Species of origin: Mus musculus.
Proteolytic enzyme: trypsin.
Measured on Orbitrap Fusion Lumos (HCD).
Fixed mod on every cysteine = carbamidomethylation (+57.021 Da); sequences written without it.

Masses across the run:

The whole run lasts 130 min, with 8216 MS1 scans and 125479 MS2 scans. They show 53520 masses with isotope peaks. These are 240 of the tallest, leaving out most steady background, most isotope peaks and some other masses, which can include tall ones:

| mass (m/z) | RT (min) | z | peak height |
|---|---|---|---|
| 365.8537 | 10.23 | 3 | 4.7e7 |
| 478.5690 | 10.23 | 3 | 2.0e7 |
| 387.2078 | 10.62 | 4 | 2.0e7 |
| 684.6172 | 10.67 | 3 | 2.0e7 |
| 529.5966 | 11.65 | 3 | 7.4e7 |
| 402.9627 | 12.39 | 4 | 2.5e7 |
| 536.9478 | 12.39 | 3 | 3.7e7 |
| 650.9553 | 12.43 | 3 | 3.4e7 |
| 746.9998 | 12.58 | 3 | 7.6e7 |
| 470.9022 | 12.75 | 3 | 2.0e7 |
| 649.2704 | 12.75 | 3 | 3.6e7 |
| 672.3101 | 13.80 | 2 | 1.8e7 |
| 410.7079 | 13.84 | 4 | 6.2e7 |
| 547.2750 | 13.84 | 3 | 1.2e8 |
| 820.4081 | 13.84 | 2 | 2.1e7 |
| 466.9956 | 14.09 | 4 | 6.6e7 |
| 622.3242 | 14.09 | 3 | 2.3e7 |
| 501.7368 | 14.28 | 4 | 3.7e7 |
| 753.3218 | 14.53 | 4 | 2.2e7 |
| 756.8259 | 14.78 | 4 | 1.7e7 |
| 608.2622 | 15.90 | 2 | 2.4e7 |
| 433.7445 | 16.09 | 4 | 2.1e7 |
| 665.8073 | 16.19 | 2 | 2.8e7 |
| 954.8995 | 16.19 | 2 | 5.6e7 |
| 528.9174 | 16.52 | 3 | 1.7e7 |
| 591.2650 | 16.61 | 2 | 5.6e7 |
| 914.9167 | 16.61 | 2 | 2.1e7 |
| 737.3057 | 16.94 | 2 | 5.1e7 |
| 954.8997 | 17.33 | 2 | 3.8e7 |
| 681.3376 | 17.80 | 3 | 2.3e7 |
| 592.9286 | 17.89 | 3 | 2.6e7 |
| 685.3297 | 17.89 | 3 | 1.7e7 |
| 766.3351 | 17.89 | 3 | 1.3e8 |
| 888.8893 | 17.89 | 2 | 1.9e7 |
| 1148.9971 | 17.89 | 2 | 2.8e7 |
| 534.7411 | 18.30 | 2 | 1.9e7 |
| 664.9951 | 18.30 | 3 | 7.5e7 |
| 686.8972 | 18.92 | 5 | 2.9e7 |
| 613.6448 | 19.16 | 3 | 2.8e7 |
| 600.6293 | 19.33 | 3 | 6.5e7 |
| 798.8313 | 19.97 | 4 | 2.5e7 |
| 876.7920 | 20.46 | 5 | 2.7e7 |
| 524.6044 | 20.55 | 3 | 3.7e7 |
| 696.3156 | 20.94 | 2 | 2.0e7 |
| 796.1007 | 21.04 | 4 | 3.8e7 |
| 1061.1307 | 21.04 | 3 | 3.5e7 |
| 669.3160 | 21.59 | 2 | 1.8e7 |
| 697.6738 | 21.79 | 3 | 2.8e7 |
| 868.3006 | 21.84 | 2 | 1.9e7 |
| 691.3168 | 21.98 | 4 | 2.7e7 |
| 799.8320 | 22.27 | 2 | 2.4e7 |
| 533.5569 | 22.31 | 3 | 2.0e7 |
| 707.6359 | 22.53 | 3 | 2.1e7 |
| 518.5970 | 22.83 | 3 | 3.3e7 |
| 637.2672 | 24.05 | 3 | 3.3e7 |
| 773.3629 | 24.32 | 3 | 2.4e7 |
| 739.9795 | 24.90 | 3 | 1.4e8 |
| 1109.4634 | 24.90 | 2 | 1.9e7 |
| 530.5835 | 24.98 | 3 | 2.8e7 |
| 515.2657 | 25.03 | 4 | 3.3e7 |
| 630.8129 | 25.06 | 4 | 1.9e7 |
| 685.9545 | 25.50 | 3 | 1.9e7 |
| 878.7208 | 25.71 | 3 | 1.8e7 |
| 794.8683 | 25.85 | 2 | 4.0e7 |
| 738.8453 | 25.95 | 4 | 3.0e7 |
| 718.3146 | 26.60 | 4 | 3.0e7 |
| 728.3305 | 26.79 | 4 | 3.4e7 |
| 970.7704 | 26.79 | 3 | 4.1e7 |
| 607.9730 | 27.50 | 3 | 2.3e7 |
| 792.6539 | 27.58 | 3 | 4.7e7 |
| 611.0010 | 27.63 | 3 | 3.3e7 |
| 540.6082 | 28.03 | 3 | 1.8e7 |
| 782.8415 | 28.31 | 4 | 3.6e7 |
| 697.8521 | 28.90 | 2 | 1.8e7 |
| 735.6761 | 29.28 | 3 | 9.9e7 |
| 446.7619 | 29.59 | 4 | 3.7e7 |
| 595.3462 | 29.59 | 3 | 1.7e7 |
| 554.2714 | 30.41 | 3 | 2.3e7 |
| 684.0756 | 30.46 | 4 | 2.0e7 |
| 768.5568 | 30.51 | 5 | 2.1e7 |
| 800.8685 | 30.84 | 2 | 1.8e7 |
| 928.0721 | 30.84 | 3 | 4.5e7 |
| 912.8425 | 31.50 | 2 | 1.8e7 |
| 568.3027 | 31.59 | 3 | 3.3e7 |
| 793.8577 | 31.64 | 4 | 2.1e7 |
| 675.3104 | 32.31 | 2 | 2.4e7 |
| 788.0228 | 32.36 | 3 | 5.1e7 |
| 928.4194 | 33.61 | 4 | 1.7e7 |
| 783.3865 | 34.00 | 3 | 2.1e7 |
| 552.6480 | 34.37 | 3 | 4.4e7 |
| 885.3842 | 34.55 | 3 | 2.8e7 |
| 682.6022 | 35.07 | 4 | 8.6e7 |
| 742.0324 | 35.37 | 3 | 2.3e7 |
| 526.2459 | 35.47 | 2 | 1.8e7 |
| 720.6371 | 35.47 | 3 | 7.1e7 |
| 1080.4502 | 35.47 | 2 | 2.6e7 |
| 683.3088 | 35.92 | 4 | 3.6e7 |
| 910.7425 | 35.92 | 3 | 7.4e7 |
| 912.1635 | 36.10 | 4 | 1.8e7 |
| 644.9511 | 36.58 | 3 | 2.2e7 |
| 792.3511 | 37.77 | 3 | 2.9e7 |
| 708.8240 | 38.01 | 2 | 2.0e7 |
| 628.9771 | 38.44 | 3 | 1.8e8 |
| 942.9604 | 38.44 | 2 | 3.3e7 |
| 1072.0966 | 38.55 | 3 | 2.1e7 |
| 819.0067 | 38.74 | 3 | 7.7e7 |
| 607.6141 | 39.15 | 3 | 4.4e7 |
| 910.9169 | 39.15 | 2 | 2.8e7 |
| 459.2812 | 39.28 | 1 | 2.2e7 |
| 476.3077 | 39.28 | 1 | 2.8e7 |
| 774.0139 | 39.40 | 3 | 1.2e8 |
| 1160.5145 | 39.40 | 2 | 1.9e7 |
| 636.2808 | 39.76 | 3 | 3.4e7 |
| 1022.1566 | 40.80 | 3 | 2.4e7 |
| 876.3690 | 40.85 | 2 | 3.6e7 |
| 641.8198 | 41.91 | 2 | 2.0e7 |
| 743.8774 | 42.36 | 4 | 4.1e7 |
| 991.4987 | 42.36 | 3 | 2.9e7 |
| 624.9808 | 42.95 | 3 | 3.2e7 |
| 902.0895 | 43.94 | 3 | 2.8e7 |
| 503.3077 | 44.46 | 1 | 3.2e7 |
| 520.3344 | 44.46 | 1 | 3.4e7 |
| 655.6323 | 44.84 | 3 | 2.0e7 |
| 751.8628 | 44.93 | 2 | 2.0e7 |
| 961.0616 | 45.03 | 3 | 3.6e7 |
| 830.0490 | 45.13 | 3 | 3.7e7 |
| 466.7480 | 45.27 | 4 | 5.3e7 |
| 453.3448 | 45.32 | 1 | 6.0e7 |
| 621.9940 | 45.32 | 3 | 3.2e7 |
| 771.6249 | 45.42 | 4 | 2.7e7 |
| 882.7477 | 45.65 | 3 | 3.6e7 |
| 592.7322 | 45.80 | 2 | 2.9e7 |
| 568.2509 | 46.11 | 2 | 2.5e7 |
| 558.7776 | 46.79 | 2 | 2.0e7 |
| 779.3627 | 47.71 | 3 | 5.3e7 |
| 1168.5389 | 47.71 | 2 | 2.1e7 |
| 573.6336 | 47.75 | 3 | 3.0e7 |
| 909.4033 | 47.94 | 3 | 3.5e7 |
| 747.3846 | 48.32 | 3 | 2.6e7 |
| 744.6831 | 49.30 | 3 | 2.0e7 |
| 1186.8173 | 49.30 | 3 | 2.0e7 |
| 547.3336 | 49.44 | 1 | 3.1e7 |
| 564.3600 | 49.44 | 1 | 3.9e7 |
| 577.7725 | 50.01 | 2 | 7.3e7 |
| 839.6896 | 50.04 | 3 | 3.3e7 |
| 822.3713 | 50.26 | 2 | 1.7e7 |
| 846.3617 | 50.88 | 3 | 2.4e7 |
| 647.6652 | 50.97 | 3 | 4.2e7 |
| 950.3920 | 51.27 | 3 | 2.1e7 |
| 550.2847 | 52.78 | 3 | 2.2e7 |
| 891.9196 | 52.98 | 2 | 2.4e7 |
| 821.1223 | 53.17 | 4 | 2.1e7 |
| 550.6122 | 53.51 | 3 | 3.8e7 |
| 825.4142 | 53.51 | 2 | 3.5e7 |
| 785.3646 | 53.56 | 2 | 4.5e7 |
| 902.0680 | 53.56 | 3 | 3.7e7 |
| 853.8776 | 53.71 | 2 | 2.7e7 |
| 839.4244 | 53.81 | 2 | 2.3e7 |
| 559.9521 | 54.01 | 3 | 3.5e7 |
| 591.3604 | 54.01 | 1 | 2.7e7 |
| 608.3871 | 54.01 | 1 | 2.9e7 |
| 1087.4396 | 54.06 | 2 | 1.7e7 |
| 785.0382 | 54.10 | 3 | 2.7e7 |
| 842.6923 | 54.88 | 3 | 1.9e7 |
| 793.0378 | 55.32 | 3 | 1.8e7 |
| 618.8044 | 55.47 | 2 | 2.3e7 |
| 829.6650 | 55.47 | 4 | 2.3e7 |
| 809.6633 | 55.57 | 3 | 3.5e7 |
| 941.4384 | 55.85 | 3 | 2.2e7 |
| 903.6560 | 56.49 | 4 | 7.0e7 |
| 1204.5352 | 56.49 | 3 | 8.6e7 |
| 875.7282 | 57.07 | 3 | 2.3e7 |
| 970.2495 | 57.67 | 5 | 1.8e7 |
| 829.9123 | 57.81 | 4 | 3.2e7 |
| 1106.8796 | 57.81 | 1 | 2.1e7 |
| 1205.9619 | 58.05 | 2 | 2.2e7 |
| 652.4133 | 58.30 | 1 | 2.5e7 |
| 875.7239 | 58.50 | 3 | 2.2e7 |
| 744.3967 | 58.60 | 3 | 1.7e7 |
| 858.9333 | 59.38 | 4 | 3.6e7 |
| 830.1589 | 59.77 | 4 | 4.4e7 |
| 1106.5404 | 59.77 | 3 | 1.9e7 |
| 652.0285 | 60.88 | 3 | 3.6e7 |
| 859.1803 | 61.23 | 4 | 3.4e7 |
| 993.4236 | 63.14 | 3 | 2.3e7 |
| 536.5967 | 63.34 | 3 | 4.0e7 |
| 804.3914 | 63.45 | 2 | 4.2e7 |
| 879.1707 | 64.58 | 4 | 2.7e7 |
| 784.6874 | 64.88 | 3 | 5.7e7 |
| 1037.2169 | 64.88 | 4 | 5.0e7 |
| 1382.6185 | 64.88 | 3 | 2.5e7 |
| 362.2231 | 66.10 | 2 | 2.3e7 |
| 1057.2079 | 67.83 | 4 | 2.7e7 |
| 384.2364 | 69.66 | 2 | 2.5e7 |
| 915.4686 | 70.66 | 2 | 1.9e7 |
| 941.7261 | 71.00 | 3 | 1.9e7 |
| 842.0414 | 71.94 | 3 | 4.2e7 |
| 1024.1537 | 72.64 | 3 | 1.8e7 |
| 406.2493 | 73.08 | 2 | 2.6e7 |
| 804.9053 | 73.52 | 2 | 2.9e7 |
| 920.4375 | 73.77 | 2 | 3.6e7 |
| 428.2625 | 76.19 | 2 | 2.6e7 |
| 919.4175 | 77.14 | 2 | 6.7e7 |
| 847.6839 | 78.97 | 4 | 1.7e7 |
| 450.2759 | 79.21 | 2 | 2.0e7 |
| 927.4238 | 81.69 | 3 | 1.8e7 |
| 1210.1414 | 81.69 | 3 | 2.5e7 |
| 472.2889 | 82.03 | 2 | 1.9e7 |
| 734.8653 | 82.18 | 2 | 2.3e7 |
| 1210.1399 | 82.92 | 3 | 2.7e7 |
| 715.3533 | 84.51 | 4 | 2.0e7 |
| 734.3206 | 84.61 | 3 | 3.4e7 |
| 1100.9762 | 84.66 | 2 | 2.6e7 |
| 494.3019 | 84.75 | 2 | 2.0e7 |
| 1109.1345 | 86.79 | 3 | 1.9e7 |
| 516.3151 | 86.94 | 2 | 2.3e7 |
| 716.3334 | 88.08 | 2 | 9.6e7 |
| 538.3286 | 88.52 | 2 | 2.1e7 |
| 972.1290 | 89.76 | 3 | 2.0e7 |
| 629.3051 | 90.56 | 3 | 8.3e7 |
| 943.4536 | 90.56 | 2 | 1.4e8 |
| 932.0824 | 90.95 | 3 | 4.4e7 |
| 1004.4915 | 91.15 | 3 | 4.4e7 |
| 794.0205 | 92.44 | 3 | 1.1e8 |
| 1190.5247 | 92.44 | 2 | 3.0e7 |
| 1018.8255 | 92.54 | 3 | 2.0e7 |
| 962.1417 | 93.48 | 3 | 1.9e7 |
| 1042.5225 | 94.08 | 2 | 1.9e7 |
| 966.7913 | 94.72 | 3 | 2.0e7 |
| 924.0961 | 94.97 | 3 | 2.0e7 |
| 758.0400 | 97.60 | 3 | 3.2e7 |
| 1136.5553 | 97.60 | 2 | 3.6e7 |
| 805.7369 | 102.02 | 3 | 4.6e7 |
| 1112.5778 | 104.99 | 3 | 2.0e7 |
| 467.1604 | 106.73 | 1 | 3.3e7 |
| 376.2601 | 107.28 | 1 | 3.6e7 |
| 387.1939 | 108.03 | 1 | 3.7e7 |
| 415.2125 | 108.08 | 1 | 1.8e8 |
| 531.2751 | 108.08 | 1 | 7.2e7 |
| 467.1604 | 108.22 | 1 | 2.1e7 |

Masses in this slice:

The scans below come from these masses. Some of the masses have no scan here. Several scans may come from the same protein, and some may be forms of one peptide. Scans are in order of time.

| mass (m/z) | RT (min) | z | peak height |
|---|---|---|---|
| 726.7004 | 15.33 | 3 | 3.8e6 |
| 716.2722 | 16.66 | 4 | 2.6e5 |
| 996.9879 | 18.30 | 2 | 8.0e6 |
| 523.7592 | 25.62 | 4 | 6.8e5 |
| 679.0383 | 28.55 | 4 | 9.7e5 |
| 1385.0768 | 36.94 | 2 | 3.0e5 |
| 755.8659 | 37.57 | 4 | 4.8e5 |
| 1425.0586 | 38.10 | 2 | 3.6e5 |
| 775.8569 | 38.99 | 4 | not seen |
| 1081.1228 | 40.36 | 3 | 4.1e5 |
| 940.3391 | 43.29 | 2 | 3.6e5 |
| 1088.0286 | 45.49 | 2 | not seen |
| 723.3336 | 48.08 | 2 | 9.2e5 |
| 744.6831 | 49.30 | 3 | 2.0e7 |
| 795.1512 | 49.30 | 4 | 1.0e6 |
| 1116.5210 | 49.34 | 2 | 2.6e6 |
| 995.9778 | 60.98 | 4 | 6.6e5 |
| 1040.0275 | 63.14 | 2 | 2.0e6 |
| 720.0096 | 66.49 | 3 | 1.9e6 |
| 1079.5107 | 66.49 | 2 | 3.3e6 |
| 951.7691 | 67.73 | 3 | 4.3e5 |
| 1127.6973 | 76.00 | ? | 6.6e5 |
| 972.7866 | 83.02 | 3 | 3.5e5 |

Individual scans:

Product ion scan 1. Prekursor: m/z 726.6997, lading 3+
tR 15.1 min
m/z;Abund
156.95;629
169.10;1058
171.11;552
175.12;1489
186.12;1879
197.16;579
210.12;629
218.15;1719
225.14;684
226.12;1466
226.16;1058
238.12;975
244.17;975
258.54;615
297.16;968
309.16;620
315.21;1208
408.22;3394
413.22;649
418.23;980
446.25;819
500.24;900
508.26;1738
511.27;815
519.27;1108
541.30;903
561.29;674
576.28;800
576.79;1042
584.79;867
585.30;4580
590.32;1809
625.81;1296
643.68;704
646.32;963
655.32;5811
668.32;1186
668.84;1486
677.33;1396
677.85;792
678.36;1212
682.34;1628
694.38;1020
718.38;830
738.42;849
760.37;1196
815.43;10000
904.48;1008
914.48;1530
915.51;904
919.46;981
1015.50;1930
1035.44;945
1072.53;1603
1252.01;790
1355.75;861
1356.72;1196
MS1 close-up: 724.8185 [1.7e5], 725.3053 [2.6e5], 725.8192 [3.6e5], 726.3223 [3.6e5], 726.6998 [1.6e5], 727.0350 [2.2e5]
Peak annotations:
815.43: y(8)+
408.22: y(8)++
186.12: b(2)+
590.32: y(6)+
218.15: y(2)+
682.34: b(13)++
678.36: y(13)++
519.27: y(5)+
169.10: b(2)-NH3+
904.48: y(18)-H3PO4++
418.23: y(4)+
297.16: internal-PQA
1035.44: b(10)+
541.30: internal-PDTKV
500.24: b(6)-H3PO4+
718.38: y(7)+
413.22: b(5)-H2O+
First choice: GKSASS[Phospho]PKPDTKVPQATAEAK
Chance of being right: 60%
Also possible: GKSAS[Phospho]SPKPDTKVPQATAEAK (confidence 35%); GKS[Phospho]ASSPKPDTKVPQATAEAK (confidence 5%)
Protein: Cell cycle exit and neuronal differentiation protein 1 (Cend1, Q9JKC6)

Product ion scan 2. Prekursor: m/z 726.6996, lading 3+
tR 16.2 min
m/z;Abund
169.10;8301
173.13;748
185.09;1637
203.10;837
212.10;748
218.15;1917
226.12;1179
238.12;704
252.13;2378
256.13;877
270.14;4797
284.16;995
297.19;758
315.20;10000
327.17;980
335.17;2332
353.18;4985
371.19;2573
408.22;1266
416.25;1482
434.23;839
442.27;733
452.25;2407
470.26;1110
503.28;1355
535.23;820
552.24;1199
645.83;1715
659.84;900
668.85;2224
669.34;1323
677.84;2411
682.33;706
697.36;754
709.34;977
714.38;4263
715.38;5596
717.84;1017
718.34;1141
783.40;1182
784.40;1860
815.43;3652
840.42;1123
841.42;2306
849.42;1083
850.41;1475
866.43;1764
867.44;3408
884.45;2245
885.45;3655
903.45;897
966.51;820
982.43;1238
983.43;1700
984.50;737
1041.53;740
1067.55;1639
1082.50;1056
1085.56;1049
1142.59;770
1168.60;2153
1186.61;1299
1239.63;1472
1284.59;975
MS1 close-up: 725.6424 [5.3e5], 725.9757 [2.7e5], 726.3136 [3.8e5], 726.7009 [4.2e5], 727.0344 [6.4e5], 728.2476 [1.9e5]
Peak annotations:
169.10: b(2)-NH3+
815.43: y(8)+
218.15: y(2)+
408.22: y(8)++
718.34: y(13)++
327.17: b(4)-NH3+
709.34: y(13)-H2O++
256.13: b(3)-NH3+
682.33: b(13)++
First choice: GKSASSPKPDT[Phospho]KVPQATAEAK
Chance of being right: 35%
Also possible: GKSASS[Phospho]PKPDTKVPQATAEAK (confidence 15%); GKSAS[Phospho]SPKPDTKVPQATAEAK (confidence 5%); none of these (confidence 45%)
Protein: Cell cycle exit and neuronal differentiation protein 1 (Cend1, Q9JKC6), if the peptide is right

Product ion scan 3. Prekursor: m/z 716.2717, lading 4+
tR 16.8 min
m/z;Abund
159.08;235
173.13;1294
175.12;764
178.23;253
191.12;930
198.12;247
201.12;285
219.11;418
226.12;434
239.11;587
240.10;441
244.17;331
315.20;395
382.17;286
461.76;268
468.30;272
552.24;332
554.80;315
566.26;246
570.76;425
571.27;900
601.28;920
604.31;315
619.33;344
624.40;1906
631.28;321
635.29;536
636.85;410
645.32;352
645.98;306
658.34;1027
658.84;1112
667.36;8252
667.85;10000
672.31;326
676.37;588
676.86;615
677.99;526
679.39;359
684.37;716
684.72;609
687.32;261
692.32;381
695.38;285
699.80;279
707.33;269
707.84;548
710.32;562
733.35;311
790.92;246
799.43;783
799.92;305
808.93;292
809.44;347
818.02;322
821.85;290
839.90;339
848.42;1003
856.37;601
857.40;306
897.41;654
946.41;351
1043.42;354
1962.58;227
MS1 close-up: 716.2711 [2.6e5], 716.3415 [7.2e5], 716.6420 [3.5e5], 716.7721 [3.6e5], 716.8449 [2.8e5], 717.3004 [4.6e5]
Peak annotations:
191.12: a(2)+
571.27: y(4)+
175.12: y(1)+
635.29: y(10)++
570.76: y(9)++
219.11: b(2)+
1043.42: y(17)-NH3++
821.85: y(13)++
699.80: y(11)++
First choice: AFGES[Phospho]STESDEDEEEGCSHKHCVR
Chance of being right: 25%
Also possible: AFGESSTES[Phospho]DEDEEEGCSHKHCVR (confidence 25%); AFGESS[Phospho]TESDEDEEEGCSHKHCVR (confidence 25%); AFGESST[Phospho]ESDEDEEEGCSHKHCVR (confidence 15%)
Protein: E3 ubiquitin-protein ligase PPP1R11 (Ppp1r11, Q8K1L5)

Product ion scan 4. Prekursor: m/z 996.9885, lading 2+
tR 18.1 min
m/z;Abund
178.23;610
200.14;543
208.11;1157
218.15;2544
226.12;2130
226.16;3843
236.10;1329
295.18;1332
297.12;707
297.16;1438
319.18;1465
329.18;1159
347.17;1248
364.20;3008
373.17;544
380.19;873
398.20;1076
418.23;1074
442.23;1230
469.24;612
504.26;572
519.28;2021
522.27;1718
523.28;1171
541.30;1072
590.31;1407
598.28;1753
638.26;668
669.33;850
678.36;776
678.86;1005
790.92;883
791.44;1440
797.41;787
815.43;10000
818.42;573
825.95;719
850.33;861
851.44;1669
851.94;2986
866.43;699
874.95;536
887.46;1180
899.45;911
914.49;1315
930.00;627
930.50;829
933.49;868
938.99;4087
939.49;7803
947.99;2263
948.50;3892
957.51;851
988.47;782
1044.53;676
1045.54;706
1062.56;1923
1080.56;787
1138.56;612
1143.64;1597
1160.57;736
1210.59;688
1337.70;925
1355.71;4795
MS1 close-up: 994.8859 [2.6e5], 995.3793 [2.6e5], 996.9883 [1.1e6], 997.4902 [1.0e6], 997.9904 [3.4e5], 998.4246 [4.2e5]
Peak annotations:
815.43: y(8)+
1355.71: y(13)+
948.50: prec-H3PO4++ isotope
218.15: y(2)+
947.99: prec-H3PO4++
519.28: y(5)+
598.28: internal-PQATAE
1143.64: y(11)+
297.16: internal-PQA
590.31: y(6)+
914.49: y(9)+
442.23: internal-KPDT
329.18: y(3)-H2O+
398.20: internal-PQAT
418.23: y(4)+
541.30: internal-PDTKV
678.86: y(13)++ isotope
1337.70: y(13)-H2O+
850.33: b(8)+
797.41: y(8)-H2O+
1080.56: b(11)-H3PO4+
988.47: prec-NH3++
678.36: y(13)++
638.26: b(6)+
469.24: internal-PQATA
373.17: internal-ATAE
200.14: y(2)-H2O+
874.95: b(18)-H3PO4++
First choice: SASS[Phospho]PKPDTKVPQATAEAK
Chance of being right: 45%
Also possible: S[Phospho]ASSPKPDTKVPQATAEAK (confidence 40%); SAS[Phospho]SPKPDTKVPQATAEAK (confidence 10%)
Protein: Cell cycle exit and neuronal differentiation protein 1 (Cend1, Q9JKC6)

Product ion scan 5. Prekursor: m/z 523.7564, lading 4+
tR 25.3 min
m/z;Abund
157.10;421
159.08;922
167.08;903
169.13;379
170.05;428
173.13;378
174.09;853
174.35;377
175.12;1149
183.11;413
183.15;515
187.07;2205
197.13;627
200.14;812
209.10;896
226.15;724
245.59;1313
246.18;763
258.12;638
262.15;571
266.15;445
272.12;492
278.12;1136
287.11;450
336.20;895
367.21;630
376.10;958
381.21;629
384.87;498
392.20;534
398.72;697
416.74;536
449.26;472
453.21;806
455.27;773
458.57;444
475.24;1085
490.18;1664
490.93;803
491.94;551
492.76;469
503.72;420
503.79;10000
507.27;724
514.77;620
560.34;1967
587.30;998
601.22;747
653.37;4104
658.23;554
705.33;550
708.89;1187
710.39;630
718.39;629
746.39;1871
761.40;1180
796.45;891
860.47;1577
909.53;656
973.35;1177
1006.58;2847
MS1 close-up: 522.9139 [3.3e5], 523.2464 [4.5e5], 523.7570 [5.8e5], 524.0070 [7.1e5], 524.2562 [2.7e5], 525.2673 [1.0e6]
Peak annotations:
503.79: y(9)++
653.37: y(12)++
1006.58: y(9)+
187.07: internal-GE
560.34: y(10)++
746.39: y(14)++
708.89: y(13)-H2O++
973.35: b(9)+
278.12: b(3)-H3PO4+
376.10: b(3)+
159.08: internal-GE-CO
209.10: b(2)+
336.20: y(9)+++
796.45: y(7)+
455.27: y(8)++
246.18: y(2)+
601.22: b(5)+
398.72: y(7)++
909.53: y(8)+
658.23: b(6)+
266.15: y(7)+++
First choice: AHS[Phospho]PQGEGEIPLHRGEAVK
Chance of being right: 99%
Protein: SH3 and multiple ankyrin repeat domains protein 3 (Shank3, Q4ACU6)

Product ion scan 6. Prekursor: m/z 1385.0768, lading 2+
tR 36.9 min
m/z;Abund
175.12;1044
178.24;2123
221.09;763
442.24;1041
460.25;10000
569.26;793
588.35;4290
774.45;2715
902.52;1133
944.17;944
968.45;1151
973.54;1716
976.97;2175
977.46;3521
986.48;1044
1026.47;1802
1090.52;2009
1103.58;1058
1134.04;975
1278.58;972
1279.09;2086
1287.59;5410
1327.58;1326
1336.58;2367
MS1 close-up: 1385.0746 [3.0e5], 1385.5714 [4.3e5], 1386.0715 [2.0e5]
Peak annotations:
460.25: y(4)+
588.35: y(5)+
774.45: y(7)+
973.54: y(9)+
175.12: y(1)+
442.24: y(4)-H2O+
569.26: internal-PDIQD
221.09: b(2)+
First choice: GYSS[Phospho]PEPDIQDS[Phospho]SGSEAQSVKPSTR
Chance of being right: 20%
Also possible: GYSS[Phospho]PEPDIQDSSGS[Phospho]EAQSVKPSTR (confidence 15%); GYSS[Phospho]PEPDIQDSS[Phospho]GSEAQSVKPSTR (confidence 10%); GYS[Phospho]S[Phospho]PEPDIQDSSGSEAQSVKPSTR (confidence 10%); none of these (confidence 45%)
Protein: Oxysterol-binding protein-related protein 8 (Osbpl8, B9EJ86), if the peptide is right

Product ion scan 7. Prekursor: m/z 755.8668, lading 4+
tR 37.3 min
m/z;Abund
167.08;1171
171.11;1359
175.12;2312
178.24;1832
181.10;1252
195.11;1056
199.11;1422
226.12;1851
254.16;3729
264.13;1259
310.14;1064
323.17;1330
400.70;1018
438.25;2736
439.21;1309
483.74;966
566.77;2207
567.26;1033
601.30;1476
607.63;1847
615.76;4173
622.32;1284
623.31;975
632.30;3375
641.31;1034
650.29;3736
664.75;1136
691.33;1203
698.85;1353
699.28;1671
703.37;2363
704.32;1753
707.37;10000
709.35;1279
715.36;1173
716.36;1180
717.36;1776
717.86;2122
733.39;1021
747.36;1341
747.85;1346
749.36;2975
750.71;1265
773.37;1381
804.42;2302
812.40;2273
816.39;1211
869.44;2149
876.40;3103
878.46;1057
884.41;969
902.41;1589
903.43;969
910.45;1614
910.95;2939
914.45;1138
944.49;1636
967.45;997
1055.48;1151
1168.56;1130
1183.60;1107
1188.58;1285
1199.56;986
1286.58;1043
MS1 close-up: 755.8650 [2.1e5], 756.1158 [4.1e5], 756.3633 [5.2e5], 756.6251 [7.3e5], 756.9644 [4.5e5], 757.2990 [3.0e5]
Peak annotations:
254.16: b(2)+
876.40: y(8)+
749.36: y(14)++
910.95: y(17)++ isotope
438.25: b(4)-H3PO4+
812.40: y(8)-CH4SO+
717.86: y(14)-CH4SO++ isotope
717.36: y(14)-CH4SO++
910.45: y(17)++
902.41: b(8)+
1188.58: y(11)+
1286.58: y(12)-NH3+
884.41: b(8)-H2O+
First choice: RPTT[Phospho]PAPTPTTPPQPPDPSKPPPGPM[Oxidation]QH
Chance of being right: 65%
Also possible: RPT[Phospho]TPAPTPTTPPQPPDPSKPPPGPM[Oxidation]QH (confidence 25%); none of these (confidence 10%)
Protein: a variant or close relative of E3 ubiquitin-protein ligase PPP1R11 (Ppp1r11, Q8K1L5)

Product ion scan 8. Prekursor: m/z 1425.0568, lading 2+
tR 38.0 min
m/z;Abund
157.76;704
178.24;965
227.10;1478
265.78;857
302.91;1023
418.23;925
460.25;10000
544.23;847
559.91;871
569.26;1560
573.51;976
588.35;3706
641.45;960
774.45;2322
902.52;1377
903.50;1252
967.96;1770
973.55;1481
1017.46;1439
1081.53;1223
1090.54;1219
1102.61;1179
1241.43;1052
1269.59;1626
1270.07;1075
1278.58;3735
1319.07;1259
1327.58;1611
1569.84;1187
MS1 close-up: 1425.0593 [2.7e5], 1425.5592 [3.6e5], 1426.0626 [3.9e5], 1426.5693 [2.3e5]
Peak annotations:
460.25: y(4)+
588.35: y(5)+
774.45: y(7)+
1269.59: y(11)+
569.26: internal-PDIQD
973.55: y(9)+
First choice: GYSS[Phospho]PEPDIQDS[Phospho]SGS[Phospho]EAQSVKPSTR
Chance of being right: 5%
Also possible: GYS[Phospho]S[Phospho]PEPDIQDS[Phospho]SGSEAQSVKPSTR (confidence 5%); GYS[Phospho]S[Phospho]PEPDIQDSSGS[Phospho]EAQSVKPSTR (confidence 5%); GYSS[Phospho]PEPDIQDS[Phospho]S[Phospho]GSEAQSVKPSTR (confidence 5%); none of these (confidence 80%)
Protein: Oxysterol-binding protein-related protein 8 (Osbpl8, B9EJ86), if the peptide is right

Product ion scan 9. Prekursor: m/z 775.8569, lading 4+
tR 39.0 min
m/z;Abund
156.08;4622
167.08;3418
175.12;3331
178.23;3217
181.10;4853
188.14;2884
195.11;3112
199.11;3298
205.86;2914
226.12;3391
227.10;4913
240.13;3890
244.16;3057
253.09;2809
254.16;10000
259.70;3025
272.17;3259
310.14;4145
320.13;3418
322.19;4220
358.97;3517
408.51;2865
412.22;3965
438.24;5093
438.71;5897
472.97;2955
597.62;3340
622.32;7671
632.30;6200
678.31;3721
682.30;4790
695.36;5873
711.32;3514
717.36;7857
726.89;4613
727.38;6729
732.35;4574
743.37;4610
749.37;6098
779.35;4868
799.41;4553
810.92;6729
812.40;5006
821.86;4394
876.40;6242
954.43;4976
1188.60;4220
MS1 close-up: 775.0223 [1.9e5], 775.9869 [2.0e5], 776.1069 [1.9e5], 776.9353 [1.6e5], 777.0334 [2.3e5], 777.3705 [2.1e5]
Peak annotations:
254.16: b(2)+
717.36: y(14)-CH4SO++
622.32: internal-PTTPPQ
876.40: y(8)+
632.30: internal-PPQPPD
749.37: y(14)++
438.71: y(8)++
438.24: b(4)-H3PO4+
812.40: y(8)-CH4SO+
779.35: y(7)+
682.30: y(6)+
156.08: y(1)+
1188.60: y(11)+
310.14: internal-PPD
First choice: RPTT[Phospho]PAPT[Phospho]PTTPPQPPDPSKPPPGPM[Oxidation]QH
Chance of being right: 40%
Also possible: RPTTPAPT[Phospho]PTT[Phospho]PPQPPDPSKPPPGPM[Oxidation]QH (confidence 20%); RPT[Phospho]TPAPT[Phospho]PTTPPQPPDPSKPPPGPM[Oxidation]QH (confidence 10%); RPTT[Phospho]PAPTPTT[Phospho]PPQPPDPSKPPPGPM[Oxidation]QH (confidence 5%); none of these (confidence 25%)
Protein: a variant or close relative of E3 ubiquitin-protein ligase PPP1R11 (Ppp1r11, Q8K1L5), if the peptide is right

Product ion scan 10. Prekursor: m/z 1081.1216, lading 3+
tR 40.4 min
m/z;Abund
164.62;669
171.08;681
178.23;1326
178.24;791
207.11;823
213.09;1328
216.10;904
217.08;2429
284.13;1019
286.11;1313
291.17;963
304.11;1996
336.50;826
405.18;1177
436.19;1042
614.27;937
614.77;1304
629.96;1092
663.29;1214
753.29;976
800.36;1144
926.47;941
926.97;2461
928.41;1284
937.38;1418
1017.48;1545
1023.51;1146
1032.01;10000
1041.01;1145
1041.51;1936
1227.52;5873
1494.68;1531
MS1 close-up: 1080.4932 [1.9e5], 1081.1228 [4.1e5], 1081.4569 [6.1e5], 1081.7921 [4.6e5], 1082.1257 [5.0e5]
Peak annotations:
1227.52: y(11)+
217.08: b(2)+
304.11: b(3)+
1494.68: y(14)+
286.11: b(3)-H2O+
614.77: y(11)++ isotope
928.41: y(8)+
663.29: y(6)+
800.36: y(7)+
284.13: internal-PDA
291.17: y(3)+
614.27: y(11)++
First choice: TDSFSNTASSPDATS[Phospho]PTGPLPSDQHQEDSGK
Chance of being right: 40%
Also possible: TDSFSNTASS[Phospho]PDATSPTGPLPSDQHQEDSGK (confidence 25%); TDSFSNTAS[Phospho]SPDATSPTGPLPSDQHQEDSGK (confidence 5%); TDSFSNTASSPDAT[Phospho]SPTGPLPSDQHQEDSGK (confidence 5%); none of these (confidence 25%)
Protein: Rho GTPase-activating protein 25 (Arhgap25, Q8BYW1), if the peptide is right

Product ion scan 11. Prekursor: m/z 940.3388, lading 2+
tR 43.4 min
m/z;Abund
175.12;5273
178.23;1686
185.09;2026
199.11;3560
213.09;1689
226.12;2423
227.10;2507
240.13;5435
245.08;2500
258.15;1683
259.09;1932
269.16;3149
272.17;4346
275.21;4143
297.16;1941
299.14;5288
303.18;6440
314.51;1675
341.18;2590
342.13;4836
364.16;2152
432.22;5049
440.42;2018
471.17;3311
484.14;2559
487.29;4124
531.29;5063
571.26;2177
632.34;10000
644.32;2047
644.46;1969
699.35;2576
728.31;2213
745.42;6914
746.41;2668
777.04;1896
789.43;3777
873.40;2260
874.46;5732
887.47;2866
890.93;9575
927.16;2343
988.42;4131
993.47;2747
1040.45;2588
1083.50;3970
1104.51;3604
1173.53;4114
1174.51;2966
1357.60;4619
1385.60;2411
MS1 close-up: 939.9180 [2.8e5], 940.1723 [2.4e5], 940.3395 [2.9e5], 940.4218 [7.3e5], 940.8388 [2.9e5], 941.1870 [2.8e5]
Peak annotations:
632.34: y(5)+
745.42: y(6)+
303.18: y(2)+
874.46: y(7)+
299.14: a(2)+
175.12: y(1)+
531.29: y(4)+
432.22: y(3)+
1173.53: y(10)-H3PO4+
1104.51: y(9)+
First choice: YYS[Phospho]DS[Phospho]DDELTVEQR
Chance of being right: 70%
Also possible: Y[Phospho]YSDS[Phospho]DDELTVEQR (confidence 15%); YY[Phospho]SDS[Phospho]DDELTVEQR (confidence 10%); Y[Phospho]YS[Phospho]DSDDELTVEQR (confidence 5%)
Protein: Biorientation of chromosomes in cell division protein 1-like 1 (Bod1l, E9Q6J5)

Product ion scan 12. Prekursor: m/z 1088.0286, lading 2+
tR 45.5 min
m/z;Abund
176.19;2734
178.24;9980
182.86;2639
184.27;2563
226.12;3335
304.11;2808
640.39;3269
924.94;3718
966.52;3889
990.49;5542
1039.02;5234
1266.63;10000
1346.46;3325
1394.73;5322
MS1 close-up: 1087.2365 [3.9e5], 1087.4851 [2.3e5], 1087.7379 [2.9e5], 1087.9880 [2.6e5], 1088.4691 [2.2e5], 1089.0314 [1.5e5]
Peak annotations:
1266.63: y(13)+
1394.73: y(14)+
1039.02: prec-H3PO4++
966.52: y(10)+
226.12: internal-QP
640.39: y(6)+
First choice: S[Phospho]ASDINLKGDQPAASPGPTLR
Chance of being right: 40%
Also possible: SAS[Phospho]DINLKGDQPAASPGPTLR (confidence 20%); none of these (confidence 40%)
Protein: SH3 and multiple ankyrin repeat domains protein 3 (Shank3, Q4ACU6), if the peptide is right

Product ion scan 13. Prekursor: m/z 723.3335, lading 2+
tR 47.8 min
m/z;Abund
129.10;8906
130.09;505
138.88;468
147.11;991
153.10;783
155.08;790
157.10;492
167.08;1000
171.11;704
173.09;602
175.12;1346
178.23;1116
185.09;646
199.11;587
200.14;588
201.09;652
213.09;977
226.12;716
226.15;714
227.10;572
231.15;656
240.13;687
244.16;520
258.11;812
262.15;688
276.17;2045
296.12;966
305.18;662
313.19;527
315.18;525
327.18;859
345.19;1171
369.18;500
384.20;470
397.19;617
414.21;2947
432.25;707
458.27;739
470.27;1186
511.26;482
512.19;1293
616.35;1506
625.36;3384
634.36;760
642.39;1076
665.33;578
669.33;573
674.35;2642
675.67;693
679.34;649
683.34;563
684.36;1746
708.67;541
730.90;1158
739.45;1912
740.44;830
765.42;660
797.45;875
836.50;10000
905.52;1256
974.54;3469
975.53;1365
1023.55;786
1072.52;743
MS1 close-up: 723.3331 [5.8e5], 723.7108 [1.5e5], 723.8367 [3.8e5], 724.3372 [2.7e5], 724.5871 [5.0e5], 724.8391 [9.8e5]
Peak annotations:
836.50: y(8)+
674.35: prec-H3PO4++
276.17: b(2)+
739.45: y(7)+
175.12: y(1)+
512.19: b(4)-H3PO4+
905.52: y(9)-H3PO4+
345.19: b(3)-H3PO4+
642.39: y(6)+
1072.52: y(10)-H3PO4+
262.15: y(2)+
313.19: y(6)-NH3++
First choice: KFS[Phospho]S[Phospho]PPPLAVSR
Chance of being right: 99%
Protein: Ras-specific guanine nucleotide-releasing factor 2 (Rasgrf2, P70392)

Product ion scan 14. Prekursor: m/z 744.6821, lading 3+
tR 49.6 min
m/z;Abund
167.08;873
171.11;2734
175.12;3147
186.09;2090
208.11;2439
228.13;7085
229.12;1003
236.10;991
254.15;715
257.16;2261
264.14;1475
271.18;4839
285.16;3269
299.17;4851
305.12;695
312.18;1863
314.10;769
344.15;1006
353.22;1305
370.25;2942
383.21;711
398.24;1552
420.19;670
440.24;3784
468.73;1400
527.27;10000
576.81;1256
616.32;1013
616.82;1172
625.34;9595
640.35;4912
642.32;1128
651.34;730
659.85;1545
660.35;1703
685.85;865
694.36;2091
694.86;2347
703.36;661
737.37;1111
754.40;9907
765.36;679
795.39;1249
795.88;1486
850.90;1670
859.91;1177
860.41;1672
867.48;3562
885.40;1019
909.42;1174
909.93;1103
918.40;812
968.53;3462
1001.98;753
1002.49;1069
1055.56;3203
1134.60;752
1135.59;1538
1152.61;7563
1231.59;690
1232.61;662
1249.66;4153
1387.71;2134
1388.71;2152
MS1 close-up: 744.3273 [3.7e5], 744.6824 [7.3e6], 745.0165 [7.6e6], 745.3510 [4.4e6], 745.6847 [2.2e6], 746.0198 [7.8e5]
Peak annotations:
527.27: y(5)+
754.40: y(7)+
625.34: y(12)++
1152.61: y(11)+
228.13: b(3)+
640.35: y(6)+
299.17: b(4)+
271.18: a(4)+
1249.66: y(12)+
440.24: y(4)+
867.48: y(8)+
968.53: y(9)+
285.16: internal-GGAV
1055.56: y(10)+
175.12: y(1)+
370.25: a(5)+
171.11: b(2)+
186.09: internal-GGA
312.18: y(2)+
660.35: y(13)-H3PO4++ isotope
398.24: b(5)+
659.85: y(13)-H3PO4++
1135.59: y(11)-NH3+
264.14: y(5)++
576.81: y(11)++
616.82: y(12)-NH3++
642.32: b(7)+
737.37: y(7)-NH3+
885.40: b(10)-H3PO4+
344.15: internal-VED
229.12: internal-VE
1134.60: y(11)-H2O+
703.36: y(14)-H3PO4++
First choice: LGGAVEDSSS[Phospho]PPSTLNLSGAHR
Chance of being right: 95%
Protein: Caytaxin (Atcay, Q8BHE3)

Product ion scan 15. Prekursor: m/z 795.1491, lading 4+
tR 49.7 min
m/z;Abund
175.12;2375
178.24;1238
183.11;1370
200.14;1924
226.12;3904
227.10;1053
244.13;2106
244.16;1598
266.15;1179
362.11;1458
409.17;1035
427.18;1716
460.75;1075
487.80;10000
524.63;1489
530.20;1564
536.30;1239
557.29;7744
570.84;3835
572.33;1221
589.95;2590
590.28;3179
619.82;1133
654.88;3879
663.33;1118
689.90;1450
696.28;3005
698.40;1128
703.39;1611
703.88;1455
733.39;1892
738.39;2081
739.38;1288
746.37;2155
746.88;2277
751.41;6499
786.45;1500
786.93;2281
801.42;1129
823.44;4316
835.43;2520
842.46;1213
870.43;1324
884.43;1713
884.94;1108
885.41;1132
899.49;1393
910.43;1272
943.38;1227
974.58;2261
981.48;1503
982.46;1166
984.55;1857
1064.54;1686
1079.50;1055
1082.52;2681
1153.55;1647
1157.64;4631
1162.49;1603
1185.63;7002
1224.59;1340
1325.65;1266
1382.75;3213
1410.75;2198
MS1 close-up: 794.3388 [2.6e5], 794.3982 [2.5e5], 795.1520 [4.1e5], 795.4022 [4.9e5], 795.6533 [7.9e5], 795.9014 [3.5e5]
Peak annotations:
487.80: y(9)++
1185.63: b(13)+
1157.64: a(13)+
823.44: b(9)+
226.12: b(3)-H2O+
654.88: y(13)-H3PO4++
570.84: y(11)-H3PO4++
1382.75: a(15)+
590.28: y(16)+++ isotope
589.95: y(16)+++
835.43: y(16)-H3PO4++
175.12: y(1)+
974.58: y(9)+
1410.75: b(15)+
244.13: b(3)+
884.43: y(16)++
530.20: internal-PPS[Phospho]PA
362.11: internal-PPS[Phospho]
1325.65: b(27)-H3PO4++
266.15: internal-PPA
619.82: y(11)++
460.75: b(10)++
First choice: AATATRPPGPPPAPQPPS[Phospho]PAPS[Phospho]PPPRPALAR
Chance of being right: 90%
Protein: Proline-rich AKT1 substrate 1 (Akt1s1, Q9D1F4)

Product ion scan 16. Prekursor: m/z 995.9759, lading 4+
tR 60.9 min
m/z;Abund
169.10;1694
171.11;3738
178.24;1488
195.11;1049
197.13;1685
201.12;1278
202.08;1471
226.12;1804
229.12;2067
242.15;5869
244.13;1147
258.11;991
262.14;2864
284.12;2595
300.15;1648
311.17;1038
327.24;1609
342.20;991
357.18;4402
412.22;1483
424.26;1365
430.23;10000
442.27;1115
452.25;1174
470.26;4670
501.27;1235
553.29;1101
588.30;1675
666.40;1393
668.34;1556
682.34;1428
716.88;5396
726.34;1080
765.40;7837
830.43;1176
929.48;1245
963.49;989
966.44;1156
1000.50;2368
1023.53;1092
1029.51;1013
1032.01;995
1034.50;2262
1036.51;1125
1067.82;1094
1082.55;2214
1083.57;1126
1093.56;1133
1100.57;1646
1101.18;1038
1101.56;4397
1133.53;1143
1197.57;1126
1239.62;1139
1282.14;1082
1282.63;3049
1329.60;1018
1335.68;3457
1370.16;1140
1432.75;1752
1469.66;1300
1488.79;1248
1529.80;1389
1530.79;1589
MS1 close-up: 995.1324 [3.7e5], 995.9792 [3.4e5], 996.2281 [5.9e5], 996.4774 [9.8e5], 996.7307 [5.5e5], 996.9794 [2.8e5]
Peak annotations:
430.23: y(4)+
765.40: y(15)++
242.15: b(3)+
716.88: y(14)++
470.26: b(5)+
357.18: internal-GALD
1101.56: y(11)+
171.11: b(2)+
1335.68: y(13)+
1282.63: y(26)-NH3++
262.14: y(2)+
284.12: internal-PAD
1082.55: y(22)-NH3++
229.12: internal-LD
1432.75: y(14)+
169.10: internal-PA
588.30: y(6)+
300.15: internal-ALD
1530.79: y(15)+ isotope
668.34: y(13)++
412.22: y(4)-H2O+
202.08: internal-NS
1529.80: y(15)+
201.12: internal-LD-CO
929.48: y(9)+
501.27: y(5)+
830.43: y(8)+
452.25: b(5)-H2O+
244.13: y(2)-H2O+
1133.53: y(34)+++
1083.57: y(11)-H2O+
442.27: a(5)+
1282.14: y(26)-H2O++
195.11: internal-PP
1032.01: y(21)-NH3++
342.20: internal-LDL
963.49: y(20)-NH3++
First choice: IGALDLTNSSSSSS[Phospho]PTTTTHSPAASPPPHTAVLESAPADK
Chance of being right: 20%
Also possible: IGALDLTNSSSSSSPTTTTHS[Phospho]PAASPPPHTAVLESAPADK (confidence 20%); IGALDLTNSSSSSSPTTTTHSPAAS[Phospho]PPPHTAVLESAPADK (confidence 10%); IGALDLTNSS[Phospho]SSSSPTTTTHSPAASPPPHTAVLESAPADK (confidence 5%); none of these (confidence 45%)
Protein: Ras-specific guanine nucleotide-releasing factor 2 (Rasgrf2, P70392), if the peptide is right

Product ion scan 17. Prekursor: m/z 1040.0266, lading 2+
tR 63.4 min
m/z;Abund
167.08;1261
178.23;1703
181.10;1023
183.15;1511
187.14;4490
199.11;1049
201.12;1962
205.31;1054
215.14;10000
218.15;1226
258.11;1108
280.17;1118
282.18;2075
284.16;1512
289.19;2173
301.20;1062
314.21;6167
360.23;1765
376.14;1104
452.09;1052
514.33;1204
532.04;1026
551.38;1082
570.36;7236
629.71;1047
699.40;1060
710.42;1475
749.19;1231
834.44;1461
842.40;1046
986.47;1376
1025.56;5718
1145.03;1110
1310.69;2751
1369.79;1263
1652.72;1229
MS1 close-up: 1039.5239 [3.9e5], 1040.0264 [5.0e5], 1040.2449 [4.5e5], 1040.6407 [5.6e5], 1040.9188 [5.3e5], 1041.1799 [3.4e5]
Peak annotations:
215.14: b(2)+
570.36: y(6)+
314.21: b(3)+
1025.56: y(10)+
187.14: a(2)+
1310.69: y(13)+
289.19: y(3)+
282.18: internal-PLA
201.12: y(2)-NH3+
360.23: y(4)+
218.15: y(2)+
514.33: b(5)+
258.11: internal-QE
699.40: y(7)+
199.11: internal-PT
181.10: internal-PT-H2O
First choice: TLVLSSS[Phospho]PTSPTQEPLAAAK via the M+1 peak
Chance of being right: 75%
Also possible: TLVLSS[Phospho]SPTSPTQEPLAAAK via the M+1 peak (confidence 15%); TLVLS[Phospho]SSPTSPTQEPLAAAK via the M+1 peak (confidence 5%)
Protein: Rab-3A-interacting protein (Rab3ip, Q68EF0)

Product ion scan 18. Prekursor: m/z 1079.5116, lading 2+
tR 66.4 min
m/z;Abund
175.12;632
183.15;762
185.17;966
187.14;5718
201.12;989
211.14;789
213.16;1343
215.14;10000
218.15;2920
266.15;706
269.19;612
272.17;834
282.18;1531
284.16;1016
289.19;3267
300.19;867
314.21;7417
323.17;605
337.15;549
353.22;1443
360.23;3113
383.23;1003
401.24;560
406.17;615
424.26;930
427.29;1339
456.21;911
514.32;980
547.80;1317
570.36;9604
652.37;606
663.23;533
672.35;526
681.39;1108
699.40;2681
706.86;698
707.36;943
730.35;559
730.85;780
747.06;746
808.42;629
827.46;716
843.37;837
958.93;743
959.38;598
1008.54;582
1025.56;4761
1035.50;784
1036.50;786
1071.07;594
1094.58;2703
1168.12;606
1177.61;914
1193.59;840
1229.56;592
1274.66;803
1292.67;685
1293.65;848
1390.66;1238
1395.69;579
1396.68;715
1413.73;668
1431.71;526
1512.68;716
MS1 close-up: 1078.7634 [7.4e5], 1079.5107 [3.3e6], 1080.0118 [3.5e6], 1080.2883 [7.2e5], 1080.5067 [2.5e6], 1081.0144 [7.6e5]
Peak annotations:
215.14: b(2)+
570.36: y(6)+
314.21: b(3)+
187.14: a(2)+
1025.56: y(10)+
289.19: y(3)+
360.23: y(4)+
218.15: y(2)+
1094.58: y(11)-H3PO4+
699.40: y(7)+
282.18: internal-PLA
353.22: internal-PLAA
213.16: internal-LV
427.29: b(4)+
547.80: y(11)-H3PO4++
1390.66: y(13)+
681.39: y(7)-H2O+
201.12: y(2)-NH3+
514.32: b(5)+
185.17: internal-LV-CO
424.26: internal-PLAAA
456.21: internal-PTQE
300.19: internal-VLS
211.14: internal-PL
730.85: y(14)-H3PO4++ isotope
183.15: internal-PL-CO
827.46: y(8)+
1008.54: y(10)-NH3+
730.35: y(14)-H3PO4++
First choice: TLVLSSS[Phospho]PTS[Phospho]PTQEPLAAAK
Chance of being right: 95%
Protein: Rab-3A-interacting protein (Rab3ip, Q68EF0)

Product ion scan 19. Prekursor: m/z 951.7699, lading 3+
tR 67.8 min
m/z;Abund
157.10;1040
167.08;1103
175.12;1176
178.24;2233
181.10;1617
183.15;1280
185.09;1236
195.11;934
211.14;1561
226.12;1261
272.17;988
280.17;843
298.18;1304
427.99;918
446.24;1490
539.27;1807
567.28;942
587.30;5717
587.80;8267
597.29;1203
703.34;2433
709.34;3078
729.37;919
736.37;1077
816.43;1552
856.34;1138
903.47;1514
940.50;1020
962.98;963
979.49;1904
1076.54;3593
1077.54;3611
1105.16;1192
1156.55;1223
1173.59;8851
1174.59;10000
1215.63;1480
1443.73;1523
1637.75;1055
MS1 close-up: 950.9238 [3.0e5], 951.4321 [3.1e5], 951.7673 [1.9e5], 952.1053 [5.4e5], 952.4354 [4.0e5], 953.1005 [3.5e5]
Peak annotations:
1174.59: y(10)+ isotope
1173.59: y(10)+
587.80: y(10)++ isotope
587.30: y(10)++
1077.54: y(9)+ isotope
1076.54: y(9)+
703.34: y(6)+
979.49: y(8)+
211.14: internal-PL
816.43: y(7)+
446.24: y(4)+
298.18: b(3)+
183.15: internal-PL-CO
185.09: b(2)+
1156.55: y(10)-NH3+
175.12: y(1)+
167.08: b(2)-H2O+
157.10: a(2)+
272.17: y(2)+
195.11: internal-PP
280.17: b(3)-H2O+
First choice: SPLLS[Phospho]ASHSGNVT[Phospho]PTAPPYLQESSPR
Chance of being right: 30%
Also possible: SPLLSAS[Phospho]HSGNVT[Phospho]PTAPPYLQESSPR (confidence 20%); SPLLSASHS[Phospho]GNVT[Phospho]PTAPPYLQESSPR (confidence 15%); SPLLSASHSGNVT[Phospho]PT[Phospho]APPYLQESSPR (confidence 5%); none of these (confidence 30%)
Protein: Type 2 phosphatidylinositol 4,5-bisphosphate 4-phosphatase (Pip4p2, Q9CZX7), if the peptide is right

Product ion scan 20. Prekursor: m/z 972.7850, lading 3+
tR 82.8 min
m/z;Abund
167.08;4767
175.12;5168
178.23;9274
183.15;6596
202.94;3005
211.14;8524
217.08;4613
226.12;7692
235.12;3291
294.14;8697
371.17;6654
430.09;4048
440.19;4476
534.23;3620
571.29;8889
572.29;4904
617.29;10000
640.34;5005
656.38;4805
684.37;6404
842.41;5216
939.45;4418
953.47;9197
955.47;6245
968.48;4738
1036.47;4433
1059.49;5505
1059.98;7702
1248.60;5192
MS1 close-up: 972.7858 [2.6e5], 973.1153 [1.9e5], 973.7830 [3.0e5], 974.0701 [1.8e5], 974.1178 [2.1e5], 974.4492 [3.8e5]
Peak annotations:
617.29: y(5)+
953.47: b(9)+
571.29: b(5)+
294.14: y(2)+
211.14: b(2)+
371.17: internal-PLC
183.15: a(2)+
684.37: b(6)+
842.41: y(7)-H3PO4+
First choice: LPLCSLPGDPGDGPQTELQRS[Phospho]PPEFQ via the M+1 peak
Chance of being right: 80%
Also possible: LPLCSLPGDPGDGPQT[Phospho]ELQRSPPEFQ via the M+1 peak (confidence 5%)
Protein: Ataxin-7-like protein 3B (Atxn7l3b, Q3UD01)

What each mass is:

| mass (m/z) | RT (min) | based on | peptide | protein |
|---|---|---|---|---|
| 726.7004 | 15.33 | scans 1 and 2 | GKSASS[Phospho]PKPDTKVPQATAEAK (site uncertain) | Cend1 |
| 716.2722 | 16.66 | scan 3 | AFGES[Phospho]STESDEDEEEGCSHKHCVR (site uncertain) | Ppp1r11 |
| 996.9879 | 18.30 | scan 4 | SASS[Phospho]PKPDTKVPQATAEAK (site uncertain) | Cend1 |
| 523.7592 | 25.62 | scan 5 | AHS[Phospho]PQGEGEIPLHRGEAVK | Shank3 |
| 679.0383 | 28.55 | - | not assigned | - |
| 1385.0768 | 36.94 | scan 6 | GYSS[Phospho]PEPDIQDS[Phospho]SGSEAQSVKPSTR (only a guess) | Osbpl8, if the peptide is right |
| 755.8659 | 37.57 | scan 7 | RPTT[Phospho]PAPTPTTPPQPPDPSKPPPGPM[Oxidation]QH (site uncertain) | a variant or close relative of Ppp1r11 |
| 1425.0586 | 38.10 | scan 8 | GYSS[Phospho]PEPDIQDS[Phospho]SGS[Phospho]EAQSVKPSTR (only a guess) | Osbpl8, if the peptide is right |
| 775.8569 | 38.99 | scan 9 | RPTT[Phospho]PAPT[Phospho]PTTPPQPPDPSKPPPGPM[Oxidation]QH (only a guess) | a variant or close relative of Ppp1r11, if the peptide is right |
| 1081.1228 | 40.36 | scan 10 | TDSFSNTASSPDATS[Phospho]PTGPLPSDQHQEDSGK (only a guess) | Arhgap25, if the peptide is right |
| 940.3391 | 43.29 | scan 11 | YYS[Phospho]DS[Phospho]DDELTVEQR (site uncertain) | Bod1l |
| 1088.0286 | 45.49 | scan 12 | S[Phospho]ASDINLKGDQPAASPGPTLR (only a guess) | Shank3, if the peptide is right |
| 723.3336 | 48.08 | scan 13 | KFS[Phospho]S[Phospho]PPPLAVSR | Rasgrf2 |
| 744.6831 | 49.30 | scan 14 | LGGAVEDSSS[Phospho]PPSTLNLSGAHR | Atcay |
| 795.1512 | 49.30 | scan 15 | AATATRPPGPPPAPQPPS[Phospho]PAPS[Phospho]PPPRPALAR | Akt1s1 |
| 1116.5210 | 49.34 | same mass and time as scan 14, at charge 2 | LGGAVEDSSS[Phospho]PPSTLNLSGAHR | Atcay |
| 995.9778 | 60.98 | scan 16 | IGALDLTNSSSSSS[Phospho]PTTTTHSPAASPPPHTAVLESAPADK (only a guess) | Rasgrf2, if the peptide is right |
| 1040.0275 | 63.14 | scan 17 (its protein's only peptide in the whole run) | TLVLSSS[Phospho]PTSPTQEPLAAAK via the M+1 peak (site uncertain) | Rab3ip (rests on one peptide) |
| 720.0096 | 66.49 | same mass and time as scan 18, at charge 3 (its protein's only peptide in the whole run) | TLVLSSS[Phospho]PTS[Phospho]PTQEPLAAAK | Rab3ip (rests on one peptide) |
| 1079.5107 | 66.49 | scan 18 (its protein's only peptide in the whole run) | TLVLSSS[Phospho]PTS[Phospho]PTQEPLAAAK | Rab3ip (rests on one peptide) |
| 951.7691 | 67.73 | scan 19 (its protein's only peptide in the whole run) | SPLLS[Phospho]ASHSGNVT[Phospho]PTAPPYLQESSPR (only a guess) | Pip4p2, if the peptide is right (rests on one peptide) |
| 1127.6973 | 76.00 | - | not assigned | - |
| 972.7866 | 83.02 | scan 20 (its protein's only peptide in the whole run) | LPLCSLPGDPGDGPQTELQRS[Phospho]PPEFQ via the M+1 peak (site uncertain) | Atxn7l3b (rests on one peptide) |

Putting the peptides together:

- Scans 1 and 4: 2 peptides of Cell cycle exit and neuronal differentiation protein 1 (Cend1, Q9JKC6). These scans cover residues 5-25 of its 149 residues. Scan 2 may belong here too.
- Scans 3 and 7: 2 peptides of E3 ubiquitin-protein ligase PPP1R11 (Ppp1r11, Q8K1L5) or of its close relatives. Scan 9 may belong here too.